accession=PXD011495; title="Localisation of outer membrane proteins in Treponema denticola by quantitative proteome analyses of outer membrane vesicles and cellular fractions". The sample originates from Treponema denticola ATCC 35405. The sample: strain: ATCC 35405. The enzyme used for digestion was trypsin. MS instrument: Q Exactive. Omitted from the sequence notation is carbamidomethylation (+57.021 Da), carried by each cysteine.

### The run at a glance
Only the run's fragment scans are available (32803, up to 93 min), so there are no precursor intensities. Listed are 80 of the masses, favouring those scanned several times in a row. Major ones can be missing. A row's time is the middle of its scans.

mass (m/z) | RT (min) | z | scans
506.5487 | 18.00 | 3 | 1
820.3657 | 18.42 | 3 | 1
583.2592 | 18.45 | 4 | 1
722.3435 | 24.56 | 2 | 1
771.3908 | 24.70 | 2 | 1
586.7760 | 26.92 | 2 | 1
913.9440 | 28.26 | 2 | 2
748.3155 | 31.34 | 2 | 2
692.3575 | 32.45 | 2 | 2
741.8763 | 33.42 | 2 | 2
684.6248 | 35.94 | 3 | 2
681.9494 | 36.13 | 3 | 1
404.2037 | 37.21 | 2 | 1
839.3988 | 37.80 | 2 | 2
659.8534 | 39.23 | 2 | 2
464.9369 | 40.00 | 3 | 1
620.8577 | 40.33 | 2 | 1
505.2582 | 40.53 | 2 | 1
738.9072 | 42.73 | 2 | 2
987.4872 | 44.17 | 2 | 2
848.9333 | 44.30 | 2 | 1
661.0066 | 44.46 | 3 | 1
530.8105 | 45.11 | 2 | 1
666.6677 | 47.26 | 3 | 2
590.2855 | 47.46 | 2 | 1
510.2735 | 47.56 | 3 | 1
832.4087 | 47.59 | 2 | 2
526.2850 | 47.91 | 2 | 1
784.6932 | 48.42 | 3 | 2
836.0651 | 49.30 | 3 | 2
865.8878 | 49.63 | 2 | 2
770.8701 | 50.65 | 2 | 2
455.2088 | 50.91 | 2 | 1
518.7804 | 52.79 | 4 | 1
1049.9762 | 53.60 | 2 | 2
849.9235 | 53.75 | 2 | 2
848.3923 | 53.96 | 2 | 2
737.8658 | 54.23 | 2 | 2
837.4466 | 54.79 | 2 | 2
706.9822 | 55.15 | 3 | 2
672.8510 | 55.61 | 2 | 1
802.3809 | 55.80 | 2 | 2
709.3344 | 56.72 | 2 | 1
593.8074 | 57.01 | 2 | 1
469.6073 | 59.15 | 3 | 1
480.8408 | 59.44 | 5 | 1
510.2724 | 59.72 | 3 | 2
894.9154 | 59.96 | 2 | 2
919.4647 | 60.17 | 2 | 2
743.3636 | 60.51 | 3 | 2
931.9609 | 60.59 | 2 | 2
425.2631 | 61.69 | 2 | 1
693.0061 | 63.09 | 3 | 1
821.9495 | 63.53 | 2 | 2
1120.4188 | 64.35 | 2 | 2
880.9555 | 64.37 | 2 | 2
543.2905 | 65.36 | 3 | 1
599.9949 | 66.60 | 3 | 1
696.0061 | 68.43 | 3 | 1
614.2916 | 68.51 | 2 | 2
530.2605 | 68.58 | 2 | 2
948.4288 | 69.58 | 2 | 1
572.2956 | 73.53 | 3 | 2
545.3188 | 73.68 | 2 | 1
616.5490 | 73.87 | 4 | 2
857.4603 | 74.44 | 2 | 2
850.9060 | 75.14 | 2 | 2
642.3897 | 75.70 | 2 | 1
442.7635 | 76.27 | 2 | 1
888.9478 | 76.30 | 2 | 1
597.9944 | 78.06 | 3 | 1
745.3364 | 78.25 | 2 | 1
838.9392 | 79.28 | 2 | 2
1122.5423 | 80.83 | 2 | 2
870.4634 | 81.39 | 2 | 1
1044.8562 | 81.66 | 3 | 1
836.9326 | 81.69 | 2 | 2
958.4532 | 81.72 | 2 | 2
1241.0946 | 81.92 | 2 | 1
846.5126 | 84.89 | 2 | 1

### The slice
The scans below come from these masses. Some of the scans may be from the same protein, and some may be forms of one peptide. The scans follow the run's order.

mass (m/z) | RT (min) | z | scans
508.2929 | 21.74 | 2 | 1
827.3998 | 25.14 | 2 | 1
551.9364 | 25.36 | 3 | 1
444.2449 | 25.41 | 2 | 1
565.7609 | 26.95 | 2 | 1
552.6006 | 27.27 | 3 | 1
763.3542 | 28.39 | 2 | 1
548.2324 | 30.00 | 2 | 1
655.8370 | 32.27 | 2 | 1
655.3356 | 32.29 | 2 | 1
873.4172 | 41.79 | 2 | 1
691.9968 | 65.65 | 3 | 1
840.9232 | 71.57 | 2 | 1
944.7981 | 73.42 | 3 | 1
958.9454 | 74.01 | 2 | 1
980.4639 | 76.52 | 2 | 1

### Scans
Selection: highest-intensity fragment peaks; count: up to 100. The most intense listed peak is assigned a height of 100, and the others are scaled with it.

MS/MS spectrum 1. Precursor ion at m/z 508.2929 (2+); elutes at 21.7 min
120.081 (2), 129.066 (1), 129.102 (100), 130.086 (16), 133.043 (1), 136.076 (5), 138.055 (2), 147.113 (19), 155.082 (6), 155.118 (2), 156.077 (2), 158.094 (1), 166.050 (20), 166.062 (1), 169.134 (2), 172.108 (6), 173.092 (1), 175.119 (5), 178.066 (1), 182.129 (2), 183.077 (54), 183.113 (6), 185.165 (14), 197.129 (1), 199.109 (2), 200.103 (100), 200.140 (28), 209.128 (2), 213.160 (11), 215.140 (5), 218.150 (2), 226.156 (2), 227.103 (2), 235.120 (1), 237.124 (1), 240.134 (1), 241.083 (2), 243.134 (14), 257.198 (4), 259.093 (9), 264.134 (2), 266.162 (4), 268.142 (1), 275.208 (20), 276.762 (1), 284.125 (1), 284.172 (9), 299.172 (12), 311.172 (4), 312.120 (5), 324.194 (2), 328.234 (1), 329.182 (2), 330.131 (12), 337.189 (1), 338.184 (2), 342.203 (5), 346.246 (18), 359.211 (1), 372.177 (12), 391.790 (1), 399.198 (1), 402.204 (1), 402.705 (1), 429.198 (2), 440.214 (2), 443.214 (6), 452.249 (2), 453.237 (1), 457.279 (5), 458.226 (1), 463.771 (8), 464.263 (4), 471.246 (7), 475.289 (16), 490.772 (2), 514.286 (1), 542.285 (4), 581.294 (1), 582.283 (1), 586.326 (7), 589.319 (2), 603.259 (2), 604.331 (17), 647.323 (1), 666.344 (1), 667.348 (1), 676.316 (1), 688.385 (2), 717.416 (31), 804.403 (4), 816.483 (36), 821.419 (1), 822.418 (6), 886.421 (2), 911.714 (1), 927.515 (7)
What it could be:
* AQVIEEAKK, probability 99%
From: Trans-2-enoyl-CoA reductase [NADH] (fabV, Q73Q47)
Ion assignments:
129.102	y1-H2O
200.103	b2
183.077	b2-NH3
816.483	y7
717.416	y6
200.140	internal AK
275.208	y2
147.113	y1
346.246	y3
604.331	y5
475.289	y4
130.086	y1-NH3
185.165	internal VI-CO
243.134	internal IE
299.172	b3
330.131	internal EEA
372.177	internal IEE
213.160	internal VI
259.093	internal EE
463.771	y8-H2O^2+
586.326	y5-H2O
471.246	internal VIEE
927.515	y8-NH3
443.214	internal IEEA
172.108	a2
342.203	internal VIE
215.140	internal IE-CO
312.120	internal EEA-H2O
457.279	y4-H2O
464.263	y8-NH3^2+
257.198	y2-H2O
311.172	internal EAK-H2O
241.083	internal EE-H2O
324.194	internal VIE-H2O
329.182	internal EAK
359.211	y6^2+
458.226	internal EEAK
328.234	y3-H2O

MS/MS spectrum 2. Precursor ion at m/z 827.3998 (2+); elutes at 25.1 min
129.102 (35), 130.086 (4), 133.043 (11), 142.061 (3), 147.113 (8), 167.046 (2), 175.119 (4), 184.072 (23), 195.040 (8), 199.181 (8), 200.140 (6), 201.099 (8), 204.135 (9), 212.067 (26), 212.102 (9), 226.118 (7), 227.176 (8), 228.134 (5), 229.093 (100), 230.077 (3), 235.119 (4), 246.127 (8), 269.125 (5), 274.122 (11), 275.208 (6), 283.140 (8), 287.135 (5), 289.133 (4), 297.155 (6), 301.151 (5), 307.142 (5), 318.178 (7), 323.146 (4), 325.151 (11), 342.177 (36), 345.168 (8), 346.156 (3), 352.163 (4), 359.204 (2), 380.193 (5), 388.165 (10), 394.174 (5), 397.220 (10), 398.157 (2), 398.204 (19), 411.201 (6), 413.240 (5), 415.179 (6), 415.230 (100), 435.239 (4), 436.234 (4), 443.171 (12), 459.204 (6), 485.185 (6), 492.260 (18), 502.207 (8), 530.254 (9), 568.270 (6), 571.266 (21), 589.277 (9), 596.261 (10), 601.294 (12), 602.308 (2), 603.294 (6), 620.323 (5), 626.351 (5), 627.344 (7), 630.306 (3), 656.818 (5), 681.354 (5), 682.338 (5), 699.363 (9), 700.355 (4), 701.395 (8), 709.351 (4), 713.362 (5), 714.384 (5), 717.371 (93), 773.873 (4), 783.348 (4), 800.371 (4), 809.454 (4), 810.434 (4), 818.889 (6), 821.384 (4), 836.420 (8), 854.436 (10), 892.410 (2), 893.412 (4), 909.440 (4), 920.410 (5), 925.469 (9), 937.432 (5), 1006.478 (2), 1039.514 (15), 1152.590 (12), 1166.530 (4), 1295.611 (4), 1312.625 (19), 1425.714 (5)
What it could be:
* NNICLNAHPQGCKK, probability 99%
From: Trans-2-enoyl-CoA reductase [NADH] (fabV, Q73Q47)
Ion assignments:
229.093	b2
717.371	y6
342.177	b3
129.102	y1-H2O
212.067	b2-NH3
571.266	internal PQGCK
1312.625	y11
492.260	y4
1039.514	y9
443.171	internal PQGC
1152.590	y10
325.151	b3-NH3
133.043	Imm-C(cam)
274.122	internal IC
388.165	internal NIC
854.436	y7
925.469	y8
502.207	b4
147.113	y1
201.099	a2
283.140	internal PQG
246.127	internal IC-CO
226.118	internal PQ
818.889	parent-NH3^2+
200.140	internal NI-CO
275.208	y2
459.204	internal CLNA
485.185	b4-NH3
603.294	y5-NH3
713.362	y12^2+
656.818	y11^2+
1425.714	y12
620.323	y5
937.432	b8
920.410	b8-NH3
228.134	internal NI
1295.611	y11-NH3
289.133	internal CK
783.348	b7-NH3
323.146	internal NAH
435.239	y3
909.440	a8
235.119	internal HP
800.371	b7
130.086	y1-NH3
436.234	internal LNAH
346.156	internal GCK

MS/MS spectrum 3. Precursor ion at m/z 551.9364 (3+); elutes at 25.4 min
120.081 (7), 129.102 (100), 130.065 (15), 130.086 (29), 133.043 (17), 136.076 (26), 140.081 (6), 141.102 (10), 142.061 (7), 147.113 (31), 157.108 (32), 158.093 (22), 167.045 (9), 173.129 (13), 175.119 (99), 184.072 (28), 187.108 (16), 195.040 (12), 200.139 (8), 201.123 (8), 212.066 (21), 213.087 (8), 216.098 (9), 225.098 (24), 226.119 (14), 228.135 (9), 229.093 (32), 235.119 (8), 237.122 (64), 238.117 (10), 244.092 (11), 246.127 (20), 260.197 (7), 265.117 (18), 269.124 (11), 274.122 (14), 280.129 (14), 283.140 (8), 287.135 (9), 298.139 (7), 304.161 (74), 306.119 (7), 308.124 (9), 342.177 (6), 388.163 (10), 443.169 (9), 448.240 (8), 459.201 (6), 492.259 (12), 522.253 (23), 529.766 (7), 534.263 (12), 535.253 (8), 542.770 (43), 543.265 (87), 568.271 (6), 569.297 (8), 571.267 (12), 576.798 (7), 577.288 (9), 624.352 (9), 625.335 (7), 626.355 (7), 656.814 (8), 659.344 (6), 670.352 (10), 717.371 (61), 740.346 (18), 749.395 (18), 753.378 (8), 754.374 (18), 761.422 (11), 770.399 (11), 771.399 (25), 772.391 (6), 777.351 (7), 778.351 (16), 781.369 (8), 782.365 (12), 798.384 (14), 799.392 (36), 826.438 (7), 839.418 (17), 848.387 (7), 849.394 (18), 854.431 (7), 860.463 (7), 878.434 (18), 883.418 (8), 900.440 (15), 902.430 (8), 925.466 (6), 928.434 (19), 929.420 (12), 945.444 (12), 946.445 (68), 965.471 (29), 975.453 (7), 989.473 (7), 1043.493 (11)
Same neutral mass as scan 2, in a different charge state and at about the same time. Recurring here: scan 2's b2, b3, y1, y4, y6, y7, y8 and y11^2+.
What it could be:
* NNICLNAHPQGCKK, probability 90%
From: Trans-2-enoyl-CoA reductase [NADH] (fabV, Q73Q47)
Ion assignments:
129.102	y1-H2O
717.371	y6
229.093	b2
147.113	y1
130.086	y1-NH3
212.066	b2-NH3
133.043	Imm-C(cam)
782.365	b7-H2O
492.259	y4
238.117	y4-NH3^2+
656.814	y11^2+
576.798	y10^2+
854.431	y7
342.177	b3
925.466	y8

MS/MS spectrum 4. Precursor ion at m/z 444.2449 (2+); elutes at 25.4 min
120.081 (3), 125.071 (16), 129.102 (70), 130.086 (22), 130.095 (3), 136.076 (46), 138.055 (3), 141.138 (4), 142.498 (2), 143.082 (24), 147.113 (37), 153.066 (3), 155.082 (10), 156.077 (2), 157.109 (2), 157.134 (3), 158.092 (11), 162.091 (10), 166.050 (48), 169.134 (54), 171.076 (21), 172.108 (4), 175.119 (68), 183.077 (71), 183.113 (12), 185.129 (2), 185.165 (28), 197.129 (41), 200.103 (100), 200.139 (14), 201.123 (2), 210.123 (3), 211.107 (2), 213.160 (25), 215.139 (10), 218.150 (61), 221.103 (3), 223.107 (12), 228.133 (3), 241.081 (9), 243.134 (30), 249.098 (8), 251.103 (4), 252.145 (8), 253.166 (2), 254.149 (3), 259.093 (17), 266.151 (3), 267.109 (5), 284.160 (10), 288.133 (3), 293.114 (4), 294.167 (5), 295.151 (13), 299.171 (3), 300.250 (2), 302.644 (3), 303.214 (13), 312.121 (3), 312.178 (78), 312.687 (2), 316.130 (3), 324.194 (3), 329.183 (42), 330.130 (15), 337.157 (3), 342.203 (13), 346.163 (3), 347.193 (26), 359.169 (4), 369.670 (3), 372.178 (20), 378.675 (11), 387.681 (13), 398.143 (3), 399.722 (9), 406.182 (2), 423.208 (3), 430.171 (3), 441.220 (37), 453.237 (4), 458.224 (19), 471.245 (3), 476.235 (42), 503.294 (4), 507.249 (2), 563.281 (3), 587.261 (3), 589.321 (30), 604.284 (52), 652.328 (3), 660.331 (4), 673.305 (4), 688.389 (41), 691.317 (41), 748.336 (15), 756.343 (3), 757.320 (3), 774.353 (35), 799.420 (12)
Against scan 1, the neutral mass is about 128.10 Da lighter. Recurring here: scan 1's b2, b3 and y1. Shifted by that mass: scan 1's y3 to 218.150 (y2 here), y4 to 347.193 (y3 here), y5 to 476.235 (y4 here), y6 to 589.321 (y5 here), y7 to 688.389 (y6 here).
What it could be:
* AQVIEEAK, probability 99%
From: Trans-2-enoyl-CoA reductase [NADH] (fabV, Q73Q47)
Ion assignments:
200.103	b2
183.077	b2-NH3
129.102	y1-H2O
218.150	y2
329.183	y3-H2O
476.235	y4
688.389	y6
147.113	y1
589.321	y5
347.193	y3
130.086	y1-NH3
372.178	internal IEE
458.224	y4-H2O
330.130	internal EEA
200.139	y2-H2O
342.203	internal VIE
799.420	y7-NH3
399.722	y7-H2O^2+
172.108	a2
312.121	internal EEA-H2O
324.194	internal VIE-H2O
471.245	internal VIEE
299.171	b3
652.328	b6-H2O
201.123	y2-NH3

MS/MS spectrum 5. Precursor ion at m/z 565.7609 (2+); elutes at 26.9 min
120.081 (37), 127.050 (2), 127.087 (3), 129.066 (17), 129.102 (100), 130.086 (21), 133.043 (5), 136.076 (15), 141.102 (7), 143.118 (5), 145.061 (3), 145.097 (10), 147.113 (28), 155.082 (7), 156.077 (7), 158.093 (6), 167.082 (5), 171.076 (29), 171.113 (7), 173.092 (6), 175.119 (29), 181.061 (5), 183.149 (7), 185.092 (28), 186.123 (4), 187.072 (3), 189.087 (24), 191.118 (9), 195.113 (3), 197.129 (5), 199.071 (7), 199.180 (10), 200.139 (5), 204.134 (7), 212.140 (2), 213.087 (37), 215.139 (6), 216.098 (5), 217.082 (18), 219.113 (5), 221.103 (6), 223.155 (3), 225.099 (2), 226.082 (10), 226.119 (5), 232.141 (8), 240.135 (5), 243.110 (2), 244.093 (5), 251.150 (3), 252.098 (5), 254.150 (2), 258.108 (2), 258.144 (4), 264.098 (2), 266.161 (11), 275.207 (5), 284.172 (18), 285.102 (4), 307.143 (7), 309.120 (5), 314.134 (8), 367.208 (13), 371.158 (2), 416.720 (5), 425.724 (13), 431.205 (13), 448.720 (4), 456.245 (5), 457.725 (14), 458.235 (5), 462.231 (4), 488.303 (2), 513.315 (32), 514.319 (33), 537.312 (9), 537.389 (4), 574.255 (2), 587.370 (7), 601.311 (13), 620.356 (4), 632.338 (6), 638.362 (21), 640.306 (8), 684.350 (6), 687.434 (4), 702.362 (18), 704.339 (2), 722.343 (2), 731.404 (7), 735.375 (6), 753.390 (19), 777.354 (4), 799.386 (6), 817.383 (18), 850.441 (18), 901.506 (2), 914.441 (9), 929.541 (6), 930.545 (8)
What it could be:
* TDPDTGIM(ox)HK, probability 99%
From: Trans-2-enoyl-CoA reductase [NADH] (fabV, Q73Q47)
Ion assignments:
129.102	y1-H2O
147.113	y1
189.087	a2
130.086	y1-NH3
638.362	y6-CH4SO
753.390	y7-CH4SO
817.383	y7
284.172	y2
702.362	y6
217.082	b2
850.441	y8-CH4SO
457.725	y8^2+
367.208	y3-CH4SO
425.724	y8-CH4SO^2+
601.311	y5
431.205	y3
266.161	y2-H2O
914.441	y8
537.312	y5-CH4SO
314.134	b3
199.071	b2-H2O
799.386	y7-H2O
684.350	y6-H2O
448.720	y8-H2O^2+
371.158	internal PDTG

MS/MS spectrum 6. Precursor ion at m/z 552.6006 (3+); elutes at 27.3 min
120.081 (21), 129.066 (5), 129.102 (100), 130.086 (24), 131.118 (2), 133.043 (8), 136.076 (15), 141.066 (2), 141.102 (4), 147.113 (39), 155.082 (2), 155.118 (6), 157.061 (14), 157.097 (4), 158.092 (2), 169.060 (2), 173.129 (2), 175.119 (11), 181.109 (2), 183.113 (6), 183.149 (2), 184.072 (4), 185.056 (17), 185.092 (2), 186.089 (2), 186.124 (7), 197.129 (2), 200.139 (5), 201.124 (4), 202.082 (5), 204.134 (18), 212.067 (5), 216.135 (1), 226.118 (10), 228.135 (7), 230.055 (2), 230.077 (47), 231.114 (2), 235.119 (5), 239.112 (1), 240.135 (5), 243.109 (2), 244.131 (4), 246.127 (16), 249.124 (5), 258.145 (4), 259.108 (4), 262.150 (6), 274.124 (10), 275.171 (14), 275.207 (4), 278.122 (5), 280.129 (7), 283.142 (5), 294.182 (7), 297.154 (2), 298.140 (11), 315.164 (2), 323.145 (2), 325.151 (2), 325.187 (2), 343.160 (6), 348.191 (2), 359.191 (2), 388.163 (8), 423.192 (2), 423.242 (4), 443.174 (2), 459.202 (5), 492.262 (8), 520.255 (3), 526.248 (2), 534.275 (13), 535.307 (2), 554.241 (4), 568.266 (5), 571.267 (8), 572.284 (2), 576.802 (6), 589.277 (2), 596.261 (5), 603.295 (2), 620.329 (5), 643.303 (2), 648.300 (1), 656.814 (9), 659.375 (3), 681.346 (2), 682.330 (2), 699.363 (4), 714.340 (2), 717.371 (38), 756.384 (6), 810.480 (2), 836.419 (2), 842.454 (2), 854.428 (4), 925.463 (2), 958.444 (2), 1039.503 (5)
What it could be:
* NN(deam)ICLNAHPQGCKK as its M+1 isotope, probability 45%
* N(deam)NICLNAHPQGCKK as its M+1 isotope, probability 45%
From: Trans-2-enoyl-CoA reductase [NADH] (fabV, Q73Q47)
Ion assignments under the best match:
129.102	y1-H2O
230.077	b2
147.113	y1
717.371	y6
130.086	y1-NH3
656.814	y11^2+
571.267	internal PQGCK
133.043	Imm-C(cam)
492.262	y4
388.163	internal CLN
576.802	y10^2+
343.160	b3
459.202	internal CLNA
212.067	b2-H2O
1039.503	y9
620.329	y5
202.082	a2
283.142	internal PQG
854.428	y7
275.207	y2
520.255	y9^2+
325.151	b3-H2O
359.191	y6^2+
603.295	y5-NH3
323.145	internal NAH
925.463	y8
443.174	internal PQGC
315.164	a3
648.300	y11-NH3^2+

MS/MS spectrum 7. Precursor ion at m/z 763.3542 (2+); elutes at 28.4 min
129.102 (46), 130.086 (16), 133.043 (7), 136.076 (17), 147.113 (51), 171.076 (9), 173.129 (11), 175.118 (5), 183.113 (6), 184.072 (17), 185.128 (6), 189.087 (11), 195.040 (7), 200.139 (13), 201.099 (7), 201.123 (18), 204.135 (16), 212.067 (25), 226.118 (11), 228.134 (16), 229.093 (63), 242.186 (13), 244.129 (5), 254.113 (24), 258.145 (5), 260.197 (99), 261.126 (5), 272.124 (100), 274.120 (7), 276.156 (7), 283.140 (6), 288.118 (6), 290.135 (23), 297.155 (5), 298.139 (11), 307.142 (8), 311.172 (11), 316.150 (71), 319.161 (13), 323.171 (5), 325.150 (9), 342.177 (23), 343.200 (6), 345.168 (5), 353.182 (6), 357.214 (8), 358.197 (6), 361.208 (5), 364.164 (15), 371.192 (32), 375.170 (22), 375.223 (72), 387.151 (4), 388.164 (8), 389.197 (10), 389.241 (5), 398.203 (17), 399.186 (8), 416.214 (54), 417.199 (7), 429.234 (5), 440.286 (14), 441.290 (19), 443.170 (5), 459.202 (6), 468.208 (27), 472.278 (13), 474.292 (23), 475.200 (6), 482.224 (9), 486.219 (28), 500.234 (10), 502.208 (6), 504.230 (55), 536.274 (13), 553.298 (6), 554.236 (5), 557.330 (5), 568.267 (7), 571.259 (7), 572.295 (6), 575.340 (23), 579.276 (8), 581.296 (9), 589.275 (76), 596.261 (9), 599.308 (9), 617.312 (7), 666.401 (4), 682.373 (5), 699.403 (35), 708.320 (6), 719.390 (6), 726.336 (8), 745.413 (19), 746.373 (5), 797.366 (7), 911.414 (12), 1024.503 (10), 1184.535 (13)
Compared with scan 2, this peptide measures about 128.09 Da lighter. The peaks in common include scan 2's b2, b3, b4 and y1. Moved by the same mass: scan 2's y3 to 307.142 (y2 here), y4 to 364.164 (y3 here), y6 to 589.275 (y5 here), y7 to 726.336 (y6 here), y8 to 797.366 (y7 here).
What it could be:
* NNICLNAHPQGCK, probability 99%
From: Trans-2-enoyl-CoA reductase [NADH] (fabV, Q73Q47)
Ion assignments:
589.275	y5
229.093	b2
147.113	y1
129.102	y1-H2O
212.067	b2-NH3
342.177	b3
130.086	y1-NH3
364.164	y3
1184.535	y10
911.414	y8
1024.503	y9
325.150	b3-NH3
388.164	internal NIC
726.336	y6
399.186	y7^2+
307.142	y2
133.043	Imm-C(cam)
797.366	y7
201.099	a2
475.200	y4-NH3
283.140	internal PQG
502.208	b4
459.202	internal CLNA
443.170	internal PQGC

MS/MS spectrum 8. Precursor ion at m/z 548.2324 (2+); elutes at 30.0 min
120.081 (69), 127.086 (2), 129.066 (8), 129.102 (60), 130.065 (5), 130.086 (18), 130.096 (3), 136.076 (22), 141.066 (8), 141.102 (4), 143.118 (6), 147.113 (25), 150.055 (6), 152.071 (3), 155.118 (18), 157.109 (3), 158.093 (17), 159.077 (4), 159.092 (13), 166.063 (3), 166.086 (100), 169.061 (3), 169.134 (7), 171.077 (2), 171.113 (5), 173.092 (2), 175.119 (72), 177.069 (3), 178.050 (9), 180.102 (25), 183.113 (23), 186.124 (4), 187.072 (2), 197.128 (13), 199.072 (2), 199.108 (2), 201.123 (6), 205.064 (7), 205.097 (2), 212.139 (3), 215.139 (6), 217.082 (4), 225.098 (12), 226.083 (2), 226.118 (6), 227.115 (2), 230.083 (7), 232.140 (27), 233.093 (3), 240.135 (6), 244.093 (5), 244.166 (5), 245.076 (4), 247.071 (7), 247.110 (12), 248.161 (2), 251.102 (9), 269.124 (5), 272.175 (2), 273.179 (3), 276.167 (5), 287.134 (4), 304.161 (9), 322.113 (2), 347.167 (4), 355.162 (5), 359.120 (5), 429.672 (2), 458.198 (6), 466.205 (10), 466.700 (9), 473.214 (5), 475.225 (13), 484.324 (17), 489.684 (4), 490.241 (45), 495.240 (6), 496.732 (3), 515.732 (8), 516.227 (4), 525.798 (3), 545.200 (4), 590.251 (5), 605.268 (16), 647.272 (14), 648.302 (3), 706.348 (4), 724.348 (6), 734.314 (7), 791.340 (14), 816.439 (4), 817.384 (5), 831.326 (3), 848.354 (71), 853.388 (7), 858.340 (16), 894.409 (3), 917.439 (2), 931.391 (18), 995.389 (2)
What it could be:
* VM(ox)GGEDWER as its M+1 isotope, probability 99%
From: Trans-2-enoyl-CoA reductase [NADH] (fabV, Q73Q47)
Ion assignments:
175.119	y1
848.354	y7
490.241	y3
183.113	b2-CH4SO
931.391	y8-CH4SO
158.093	y1-NH3
605.268	y4
159.092	Imm-W
247.110	b2
304.161	y2
515.732	parent-CH4SO^2+
734.314	y5
240.135	b3-CH4SO
359.120	internal GGED
473.214	y3-NH3
244.093	internal GGE
287.134	y2-NH3
489.684	y8-NH3^2+
157.109	y1-H2O
831.326	y7-NH3
995.389	y8
226.083	internal GGE-H2O

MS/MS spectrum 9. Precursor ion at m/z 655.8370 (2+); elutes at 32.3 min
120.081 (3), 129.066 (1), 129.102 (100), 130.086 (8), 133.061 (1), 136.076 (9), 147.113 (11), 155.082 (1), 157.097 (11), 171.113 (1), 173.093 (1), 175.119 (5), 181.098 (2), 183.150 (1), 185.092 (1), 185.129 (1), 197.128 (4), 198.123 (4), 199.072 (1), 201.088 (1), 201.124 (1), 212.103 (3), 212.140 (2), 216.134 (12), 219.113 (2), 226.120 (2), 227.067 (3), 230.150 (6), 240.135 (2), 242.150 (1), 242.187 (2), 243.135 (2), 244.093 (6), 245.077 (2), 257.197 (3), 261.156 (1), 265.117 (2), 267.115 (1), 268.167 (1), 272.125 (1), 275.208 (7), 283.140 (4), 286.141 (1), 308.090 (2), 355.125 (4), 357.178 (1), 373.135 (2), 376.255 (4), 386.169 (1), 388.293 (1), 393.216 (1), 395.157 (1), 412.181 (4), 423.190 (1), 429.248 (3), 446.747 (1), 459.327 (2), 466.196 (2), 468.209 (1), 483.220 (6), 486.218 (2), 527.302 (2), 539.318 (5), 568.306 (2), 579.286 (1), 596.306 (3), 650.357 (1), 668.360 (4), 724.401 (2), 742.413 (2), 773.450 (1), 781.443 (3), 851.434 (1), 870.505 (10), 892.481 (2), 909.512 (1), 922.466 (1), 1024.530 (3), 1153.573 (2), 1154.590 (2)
What it could be:
* GVEDQIEYTKK as its M+1 isotope, probability 99%
From: Trans-2-enoyl-CoA reductase [NADH] (fabV, Q73Q47)
Ion assignments:
129.102	a2
147.113	y1
157.097	b2
136.076	Imm-Y
130.086	y1-NH3
275.208	y2
244.093	internal DQ
230.150	internal TK
539.318	y4
668.360	y5
355.125	internal EDQ-H2O
376.255	y3
227.067	internal ED-H2O
781.443	y6
1024.530	y8
257.197	y2-H2O
373.135	internal EDQ
486.218	internal EDQI
1153.573	y9
265.117	internal YT
243.135	internal IE
892.481	y7-NH3
245.077	internal ED
212.140	internal TK-H2O
357.178	internal DQI
286.141	b3
650.357	y5-H2O
393.216	internal YTK
242.150	internal QI

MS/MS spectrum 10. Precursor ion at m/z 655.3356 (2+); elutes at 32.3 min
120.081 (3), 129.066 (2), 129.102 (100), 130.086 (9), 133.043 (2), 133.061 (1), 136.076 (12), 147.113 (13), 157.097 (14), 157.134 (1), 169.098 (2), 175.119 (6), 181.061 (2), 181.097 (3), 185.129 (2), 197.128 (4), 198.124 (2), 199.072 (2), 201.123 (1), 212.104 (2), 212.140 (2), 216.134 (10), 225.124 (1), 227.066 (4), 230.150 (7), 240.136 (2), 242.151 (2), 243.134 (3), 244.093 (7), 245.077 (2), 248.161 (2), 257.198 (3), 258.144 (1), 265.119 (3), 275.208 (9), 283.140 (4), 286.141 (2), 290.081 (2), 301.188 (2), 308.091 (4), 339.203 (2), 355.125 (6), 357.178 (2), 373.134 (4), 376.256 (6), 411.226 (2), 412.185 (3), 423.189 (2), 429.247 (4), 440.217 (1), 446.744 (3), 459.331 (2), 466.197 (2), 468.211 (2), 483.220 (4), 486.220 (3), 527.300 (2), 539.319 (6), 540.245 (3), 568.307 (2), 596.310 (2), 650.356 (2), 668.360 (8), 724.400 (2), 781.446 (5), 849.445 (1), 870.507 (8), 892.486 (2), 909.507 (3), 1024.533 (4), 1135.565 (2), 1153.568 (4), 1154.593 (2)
What it could be:
* GVEDQIEYTKK, probability 99%
From: Trans-2-enoyl-CoA reductase [NADH] (fabV, Q73Q47)
Ion assignments:
129.102	a2
157.097	b2
147.113	y1
136.076	Imm-Y
275.208	y2
130.086	y1-NH3
668.360	y5
244.093	internal DQ
230.150	internal TK
539.319	y4
355.125	internal EDQ-H2O
376.256	y3
781.446	y6
373.134	internal EDQ
227.066	internal ED-H2O
1024.533	y8
1153.568	y9
257.198	y2-H2O
446.744	y7-NH3^2+
243.134	internal IE
265.119	internal YT
486.220	internal EDQI
909.507	y7
892.486	y7-NH3
212.140	internal TK-H2O
650.356	y5-H2O
1135.565	y9-H2O
245.077	internal ED
286.141	b3
357.178	internal DQI
242.151	internal QI
258.144	a3
225.124	internal IE-H2O

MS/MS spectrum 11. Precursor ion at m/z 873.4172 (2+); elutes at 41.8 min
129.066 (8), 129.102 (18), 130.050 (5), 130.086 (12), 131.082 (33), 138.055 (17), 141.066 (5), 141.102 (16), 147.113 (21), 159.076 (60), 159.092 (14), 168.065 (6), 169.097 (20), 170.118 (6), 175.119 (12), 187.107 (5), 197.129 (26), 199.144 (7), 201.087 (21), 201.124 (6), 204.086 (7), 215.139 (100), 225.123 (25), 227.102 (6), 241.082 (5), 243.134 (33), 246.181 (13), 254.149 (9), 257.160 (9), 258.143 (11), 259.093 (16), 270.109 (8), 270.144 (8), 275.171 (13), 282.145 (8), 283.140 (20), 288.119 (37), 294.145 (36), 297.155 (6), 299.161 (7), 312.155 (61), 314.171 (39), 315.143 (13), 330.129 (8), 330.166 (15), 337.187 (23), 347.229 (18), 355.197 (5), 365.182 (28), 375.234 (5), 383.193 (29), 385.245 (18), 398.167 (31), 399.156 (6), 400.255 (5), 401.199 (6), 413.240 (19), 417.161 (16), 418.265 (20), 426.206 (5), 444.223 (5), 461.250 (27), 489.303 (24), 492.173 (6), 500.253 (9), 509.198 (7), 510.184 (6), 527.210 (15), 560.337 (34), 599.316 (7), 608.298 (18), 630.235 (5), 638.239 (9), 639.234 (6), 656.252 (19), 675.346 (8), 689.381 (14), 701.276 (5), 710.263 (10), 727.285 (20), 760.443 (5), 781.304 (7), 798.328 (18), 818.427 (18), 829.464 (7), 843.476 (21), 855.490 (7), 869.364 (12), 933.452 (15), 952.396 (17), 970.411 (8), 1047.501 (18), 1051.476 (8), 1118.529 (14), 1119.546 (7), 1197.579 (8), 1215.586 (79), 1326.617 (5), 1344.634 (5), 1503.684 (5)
What it could be:
* EISAEPANDEEAAATVK as its M+1 isotope, probability 99%
From: Trans-2-enoyl-CoA reductase [NADH] (fabV, Q73Q47)
Ion assignments:
215.139	a2
1215.586	y12
312.155	b3-H2O
288.119	internal SAE
560.337	y6
243.134	b2
398.167	internal PAND
383.193	b4-H2O
225.123	b2-H2O
489.303	y5
147.113	y1
418.265	y4
283.140	internal PAN
656.252	internal PANDEE
347.229	y3
818.427	y8
608.298	y12^2+
129.102	y1-H2O
1047.501	y10
933.452	y9
527.210	internal PANDE
330.166	b3
689.381	y7
1118.529	y11
246.181	y2
130.086	y1-NH3
1197.579	y12-H2O
270.109	internal SAE-H2O
330.129	internal EEA
401.199	b4
400.255	y4-H2O
1326.617	y13-H2O
1344.634	y13

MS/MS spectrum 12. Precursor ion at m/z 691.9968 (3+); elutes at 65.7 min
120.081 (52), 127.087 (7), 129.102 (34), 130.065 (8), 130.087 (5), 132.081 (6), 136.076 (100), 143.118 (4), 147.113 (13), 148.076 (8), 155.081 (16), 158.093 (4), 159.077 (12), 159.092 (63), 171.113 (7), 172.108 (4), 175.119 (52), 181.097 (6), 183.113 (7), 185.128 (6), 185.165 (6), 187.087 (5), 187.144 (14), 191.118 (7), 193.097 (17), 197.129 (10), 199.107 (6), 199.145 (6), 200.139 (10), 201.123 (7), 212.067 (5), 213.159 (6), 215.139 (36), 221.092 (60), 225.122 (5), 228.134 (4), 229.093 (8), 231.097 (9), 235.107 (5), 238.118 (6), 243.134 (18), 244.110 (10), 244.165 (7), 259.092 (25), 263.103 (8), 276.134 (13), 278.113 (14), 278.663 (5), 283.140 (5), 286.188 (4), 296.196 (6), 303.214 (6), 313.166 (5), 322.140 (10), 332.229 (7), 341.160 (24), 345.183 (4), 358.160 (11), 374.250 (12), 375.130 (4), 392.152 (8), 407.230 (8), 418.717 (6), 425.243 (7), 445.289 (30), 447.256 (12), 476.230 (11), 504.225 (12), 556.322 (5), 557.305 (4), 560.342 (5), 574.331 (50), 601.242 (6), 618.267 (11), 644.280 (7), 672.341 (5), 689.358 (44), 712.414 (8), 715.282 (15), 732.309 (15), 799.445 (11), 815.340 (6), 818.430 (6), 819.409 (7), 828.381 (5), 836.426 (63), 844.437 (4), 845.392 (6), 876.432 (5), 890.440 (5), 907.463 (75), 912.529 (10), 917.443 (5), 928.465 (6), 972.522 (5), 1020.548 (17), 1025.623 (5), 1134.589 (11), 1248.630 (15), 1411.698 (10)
What it could be:
* YGTPGWYNNLAFDEAAKR as its M+1 isotope, probability 99%
From: Trans-2-enoyl-CoA reductase [NADH] (fabV, Q73Q47)
Ion assignments:
136.076	Imm-Y
907.463	y8
159.092	Imm-W
836.426	y7
221.092	b2
120.081	Imm-F
175.119	y1
574.331	y5
689.358	y6
445.289	y4
341.160	internal PGW
1020.548	y9
193.097	a2
155.081	internal PG
732.309	internal PGWYNN
1248.630	y11
278.113	internal YN
159.077	internal GT
504.225	internal PGWY
374.250	y3
618.267	internal PGWYN
1134.589	y10
322.140	b3
200.139	internal AK
244.110	internal GW
1411.698	y12
229.093	internal NN
263.103	internal FD
171.113	internal TP-CO
127.087	internal PG-CO
644.280	b6-H2O
185.128	internal LA
418.717	y7^2+
303.214	y2
181.097	internal TP-H2O
199.107	internal TP
278.663	y5-H2O^2+
890.440	y8-NH3
556.322	y5-H2O
235.107	internal FD-CO
876.432	y15^2+
345.183	y6^2+
557.305	y5-NH3
228.134	internal NL
286.188	y2-NH3
158.093	y1-NH3

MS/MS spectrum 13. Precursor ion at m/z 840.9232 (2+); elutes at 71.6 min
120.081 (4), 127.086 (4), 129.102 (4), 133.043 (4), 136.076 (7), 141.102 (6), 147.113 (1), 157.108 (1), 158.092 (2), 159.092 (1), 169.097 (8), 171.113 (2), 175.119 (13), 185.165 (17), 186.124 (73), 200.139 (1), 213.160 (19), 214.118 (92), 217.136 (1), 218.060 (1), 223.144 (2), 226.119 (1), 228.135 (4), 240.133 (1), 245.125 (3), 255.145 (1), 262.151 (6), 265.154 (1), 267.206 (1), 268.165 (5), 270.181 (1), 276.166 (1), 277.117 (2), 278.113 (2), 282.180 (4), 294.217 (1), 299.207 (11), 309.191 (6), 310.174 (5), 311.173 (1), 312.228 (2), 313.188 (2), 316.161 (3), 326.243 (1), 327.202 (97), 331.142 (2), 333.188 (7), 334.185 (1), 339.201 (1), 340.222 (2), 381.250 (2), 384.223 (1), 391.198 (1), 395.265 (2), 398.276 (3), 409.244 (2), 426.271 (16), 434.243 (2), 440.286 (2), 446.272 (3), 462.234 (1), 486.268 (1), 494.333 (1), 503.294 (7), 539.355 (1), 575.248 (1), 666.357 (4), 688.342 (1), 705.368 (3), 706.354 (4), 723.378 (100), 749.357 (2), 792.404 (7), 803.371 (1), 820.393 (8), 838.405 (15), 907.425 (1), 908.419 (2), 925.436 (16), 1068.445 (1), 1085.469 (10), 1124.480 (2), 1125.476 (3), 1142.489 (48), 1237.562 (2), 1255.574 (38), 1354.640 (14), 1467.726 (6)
What it could be:
* NVLVLGCSN(deam)GYGLASR, probability 99%
From: Trans-2-enoyl-CoA reductase [NADH] (fabV, Q73Q47)
Ion assignments:
723.378	y7
327.202	b3
214.118	b2
186.124	a2
1142.489	y11
1255.574	y12
213.160	internal VL
185.165	internal VL-CO
426.271	b4
925.436	y9
838.405	y8
1354.640	y13
175.119	y1
299.207	a3
1085.469	y10
820.393	y8-H2O
333.188	y3
503.294	y5
136.076	Imm-Y
262.151	y2
1467.726	y14
309.191	b3-H2O
310.174	b3-NH3
666.357	y6
706.354	y7-NH3
133.043	Imm-C(cam)
398.276	a4
705.368	y7-H2O
1125.476	y11-H2O iso1
316.161	y3-NH3
446.272	y4
245.125	y2-NH3
1124.480	y11-H2O
331.142	internal LGC
1237.562	y12-H2O
278.113	internal GYG
158.092	y1-NH3
409.244	b4-NH3
908.419	y9-NH3
312.228	internal VLV
171.113	internal LG
907.425	y9-H2O
539.355	b5
218.060	internal GC
486.268	y5-NH3
391.198	internal GYGL
326.243	internal LVL
1068.445	y10-NH3
270.181	internal VLG
157.108	y1-H2O

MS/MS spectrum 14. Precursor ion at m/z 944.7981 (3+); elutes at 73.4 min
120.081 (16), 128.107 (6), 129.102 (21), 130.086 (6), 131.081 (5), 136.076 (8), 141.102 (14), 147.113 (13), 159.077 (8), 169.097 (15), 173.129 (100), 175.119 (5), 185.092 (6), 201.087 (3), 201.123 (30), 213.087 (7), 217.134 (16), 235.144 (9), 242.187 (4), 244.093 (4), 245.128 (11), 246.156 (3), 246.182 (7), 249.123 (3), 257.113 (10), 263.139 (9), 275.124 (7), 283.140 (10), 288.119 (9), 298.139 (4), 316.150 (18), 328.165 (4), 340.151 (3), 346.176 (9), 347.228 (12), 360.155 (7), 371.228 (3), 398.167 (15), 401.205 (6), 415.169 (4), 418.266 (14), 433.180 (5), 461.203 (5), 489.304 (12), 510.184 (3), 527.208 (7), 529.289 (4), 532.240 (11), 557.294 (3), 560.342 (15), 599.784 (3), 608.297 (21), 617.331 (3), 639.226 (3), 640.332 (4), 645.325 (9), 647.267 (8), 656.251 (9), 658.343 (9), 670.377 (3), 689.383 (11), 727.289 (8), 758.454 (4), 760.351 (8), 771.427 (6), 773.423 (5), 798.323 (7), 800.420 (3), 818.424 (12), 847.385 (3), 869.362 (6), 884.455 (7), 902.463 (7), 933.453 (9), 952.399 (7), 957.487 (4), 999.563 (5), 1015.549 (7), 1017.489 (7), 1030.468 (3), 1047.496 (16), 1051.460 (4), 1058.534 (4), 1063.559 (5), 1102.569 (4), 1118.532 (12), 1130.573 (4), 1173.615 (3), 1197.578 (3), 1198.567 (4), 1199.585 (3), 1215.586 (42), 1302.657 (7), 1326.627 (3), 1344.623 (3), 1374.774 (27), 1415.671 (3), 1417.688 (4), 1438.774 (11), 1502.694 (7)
What it could be:
* TVDPFTGELKEISAEPANDEEAAATVK, probability 99%
From: Trans-2-enoyl-CoA reductase [NADH] (fabV, Q73Q47)
Ion assignments:
173.129	a2
1215.586	y12
201.123	b2
608.297	y12^2+
129.102	y1-H2O
316.150	b3
217.134	internal PF-CO
1047.496	y10
120.081	Imm-F
398.167	internal PAND
169.097	internal PA
560.342	y6
141.102	internal PA-CO
418.266	y4
147.113	y1
347.228	y3
818.424	y8
489.304	y5
1118.532	y11
689.383	y7
245.128	internal PF
532.240	internal PFTGE
283.140	internal PAN
933.453	y9
346.176	internal PFT
645.325	internal PFTGEL
288.119	internal TGE
656.251	internal PANDEE
159.077	internal TG
246.182	y2
1502.694	y15
213.087	internal DP
527.208	internal PANDE
360.155	internal DPF
130.086	y1-NH3
401.205	y8-NH3^2+
185.092	internal DP-CO
131.081	internal TG-CO
461.203	internal DPFT
328.165	internal PFT-H2O
298.139	b3-H2O
1198.567	y12-NH3
242.187	internal LK
1326.627	y13-H2O
1344.623	y13
800.420	y8-H2O
1197.578	y12-H2O
599.784	y12-NH3^2+
847.385	b8
201.087	internal AE
1199.585	b11-H2O
249.123	internal FT
1415.671	y14
371.228	internal ELK
1030.468	y10-NH3

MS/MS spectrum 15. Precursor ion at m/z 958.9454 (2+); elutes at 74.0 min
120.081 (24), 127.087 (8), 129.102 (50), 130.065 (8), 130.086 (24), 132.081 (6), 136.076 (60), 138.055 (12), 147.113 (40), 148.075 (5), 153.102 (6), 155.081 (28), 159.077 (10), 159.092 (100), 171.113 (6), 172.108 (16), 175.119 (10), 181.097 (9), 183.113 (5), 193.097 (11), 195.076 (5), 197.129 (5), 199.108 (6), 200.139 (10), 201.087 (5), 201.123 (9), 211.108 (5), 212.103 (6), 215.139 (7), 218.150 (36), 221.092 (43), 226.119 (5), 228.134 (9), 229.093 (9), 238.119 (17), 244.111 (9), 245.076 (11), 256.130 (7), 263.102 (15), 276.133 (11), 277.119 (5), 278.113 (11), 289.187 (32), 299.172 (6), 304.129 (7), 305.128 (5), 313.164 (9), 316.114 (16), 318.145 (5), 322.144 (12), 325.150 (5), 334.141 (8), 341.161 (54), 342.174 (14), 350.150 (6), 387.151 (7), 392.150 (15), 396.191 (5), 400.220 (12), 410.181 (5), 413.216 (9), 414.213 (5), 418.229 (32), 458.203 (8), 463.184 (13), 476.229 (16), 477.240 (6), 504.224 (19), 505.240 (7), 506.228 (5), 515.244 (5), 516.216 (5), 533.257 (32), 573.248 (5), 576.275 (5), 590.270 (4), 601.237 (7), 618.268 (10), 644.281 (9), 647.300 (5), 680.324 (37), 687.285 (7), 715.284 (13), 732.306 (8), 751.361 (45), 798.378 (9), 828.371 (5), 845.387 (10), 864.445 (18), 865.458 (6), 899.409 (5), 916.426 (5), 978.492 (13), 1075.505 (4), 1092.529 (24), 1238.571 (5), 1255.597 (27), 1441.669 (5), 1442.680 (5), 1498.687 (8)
What it could be:
* YGTPGWYNNLAFDEAAK, probability 99%
From: Trans-2-enoyl-CoA reductase [NADH] (fabV, Q73Q47)
Ion assignments:
159.092	Imm-W
136.076	Imm-Y
341.161	internal PGW
129.102	y1-H2O
751.361	y7
221.092	b2
147.113	y1
680.324	y6
218.150	y2
418.229	y4
289.187	y3
533.257	y5
155.081	internal PG
1255.597	y11
130.086	y1-NH3
1092.529	y10
120.081	Imm-F
504.224	internal PGWY
864.445	y8
238.119	internal GTP-H2O
316.114	internal DEA
263.102	internal FD
342.174	internal NNL
463.184	internal AFDE
978.492	y9
400.220	y4-H2O
245.076	internal DE
193.097	a2
278.113	internal YN
200.139	y2-H2O
618.268	internal PGWYN
159.077	internal GT
229.093	internal NN
181.097	internal TP-H2O
228.134	internal NL
644.281	b6-H2O
798.378	y14^2+
413.216	internal NNLA
201.123	y2-NH3
334.141	internal AFD
732.306	internal PGWYNN
127.087	internal PG-CO
458.203	b5-H2O
1498.687	y13
304.129	b3-H2O
387.151	internal DEAA
505.240	internal YNNL
256.130	internal GTP
171.113	internal TP-CO
299.172	internal NLA
199.108	internal TP
350.150	internal WY
1442.680	y12 iso1
1441.669	y12
201.087	internal EA
515.244	y5-H2O
1238.571	y11-NH3
1075.505	y10-NH3

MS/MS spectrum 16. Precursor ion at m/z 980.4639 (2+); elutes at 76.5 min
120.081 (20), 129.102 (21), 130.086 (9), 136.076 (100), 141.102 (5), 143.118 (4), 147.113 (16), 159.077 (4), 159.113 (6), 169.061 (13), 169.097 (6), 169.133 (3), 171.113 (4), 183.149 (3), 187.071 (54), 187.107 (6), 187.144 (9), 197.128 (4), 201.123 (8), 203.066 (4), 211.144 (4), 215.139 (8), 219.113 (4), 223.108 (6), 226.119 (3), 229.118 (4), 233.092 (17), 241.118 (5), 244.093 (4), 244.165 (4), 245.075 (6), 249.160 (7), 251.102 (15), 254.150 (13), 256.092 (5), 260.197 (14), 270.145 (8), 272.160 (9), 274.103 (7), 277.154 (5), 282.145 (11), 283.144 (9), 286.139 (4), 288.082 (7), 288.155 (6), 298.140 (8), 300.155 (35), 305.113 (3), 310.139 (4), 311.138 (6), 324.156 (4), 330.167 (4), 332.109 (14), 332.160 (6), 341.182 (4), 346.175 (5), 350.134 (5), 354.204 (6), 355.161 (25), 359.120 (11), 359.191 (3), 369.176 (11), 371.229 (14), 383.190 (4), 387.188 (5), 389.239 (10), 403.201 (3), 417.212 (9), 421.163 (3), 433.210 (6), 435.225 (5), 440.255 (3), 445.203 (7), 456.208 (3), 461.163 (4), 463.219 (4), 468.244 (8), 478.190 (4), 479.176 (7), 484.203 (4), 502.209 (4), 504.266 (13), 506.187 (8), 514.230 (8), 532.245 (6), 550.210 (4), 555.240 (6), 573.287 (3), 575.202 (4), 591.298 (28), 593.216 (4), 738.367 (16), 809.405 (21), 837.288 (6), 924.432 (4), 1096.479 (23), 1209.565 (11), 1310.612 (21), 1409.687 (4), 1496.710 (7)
What it could be:
* EGLYSVTIDGDAFSDEIK as its M+1 isotope, probability 99%
From: Trans-2-enoyl-CoA reductase [NADH] (fabV, Q73Q47)
Ion assignments:
136.076	Imm-Y
187.071	b2
300.155	b3
591.298	y5
1096.479	y10
809.405	y7
129.102	y1-H2O
1310.612	y12
120.081	Imm-F
233.092	internal YS-H2O
738.367	y6
147.113	y1
251.102	internal YS
332.109	internal SDE
260.197	y2
371.229	y3-H2O
504.266	y4
169.061	b2-H2O
359.120	internal DGDA
282.145	b3-H2O
1209.565	y11
389.239	y3
187.144	internal TI-CO
272.160	a3
130.086	y1-NH3
215.139	internal TI
201.123	internal VT
270.145	internal SVT-H2O
479.176	internal FSDE
249.160	internal LY-CO
288.082	internal DGD
1496.710	y14
532.245	b5-H2O
223.108	internal YS-CO
288.155	internal SVT
159.113	internal SV-CO
187.107	internal SV
245.075	internal DE
169.097	internal SV-H2O
435.225	a4
277.154	internal LY
350.134	internal FSD
387.188	internal TIDG
1409.687	y13
219.113	internal AF
203.066	internal SD
924.432	y8
171.113	internal GL
197.128	internal TI-H2O
143.118	internal GL-CO
159.077	a2
286.139	internal IDG
229.118	internal ID
244.093	internal GDA
330.167	internal TID
463.219	b4
573.287	y5-H2O

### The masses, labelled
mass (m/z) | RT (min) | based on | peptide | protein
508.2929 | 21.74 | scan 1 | AQVIEEAKK | fabV
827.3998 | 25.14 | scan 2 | NNICLNAHPQGCKK | fabV
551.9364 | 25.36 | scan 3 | NNICLNAHPQGCKK | fabV
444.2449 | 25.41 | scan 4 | AQVIEEAK | fabV
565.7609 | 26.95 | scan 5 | TDPDTGIM(ox)HK | fabV
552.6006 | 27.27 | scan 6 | NN(deam)ICLNAHPQGCKK as its M+1 isotope (uncertain) | fabV
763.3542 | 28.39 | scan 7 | NNICLNAHPQGCK | fabV
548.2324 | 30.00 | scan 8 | VM(ox)GGEDWER as its M+1 isotope | fabV
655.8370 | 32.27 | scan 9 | GVEDQIEYTKK as its M+1 isotope | fabV
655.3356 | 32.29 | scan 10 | GVEDQIEYTKK | fabV
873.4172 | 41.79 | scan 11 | EISAEPANDEEAAATVK as its M+1 isotope | fabV
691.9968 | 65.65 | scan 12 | YGTPGWYNNLAFDEAAKR as its M+1 isotope | fabV
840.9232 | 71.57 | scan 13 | NVLVLGCSN(deam)GYGLASR | fabV
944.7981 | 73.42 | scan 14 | TVDPFTGELKEISAEPANDEEAAATVK | fabV
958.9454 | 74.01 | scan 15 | YGTPGWYNNLAFDEAAK | fabV
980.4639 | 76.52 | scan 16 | EGLYSVTIDGDAFSDEIK as its M+1 isotope | fabV

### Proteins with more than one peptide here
- Scans 1, 2, 3, 4, 5, 6, 7, 8, 9, 10, 11, 12, 13, 14, 15 and 16: 13 peptides of Trans-2-enoyl-CoA reductase [NADH] (fabV, Q73Q47). These scans cover residues 9-33, 48-63, 88-132, 150-159 and 173-208 of its 397 residues.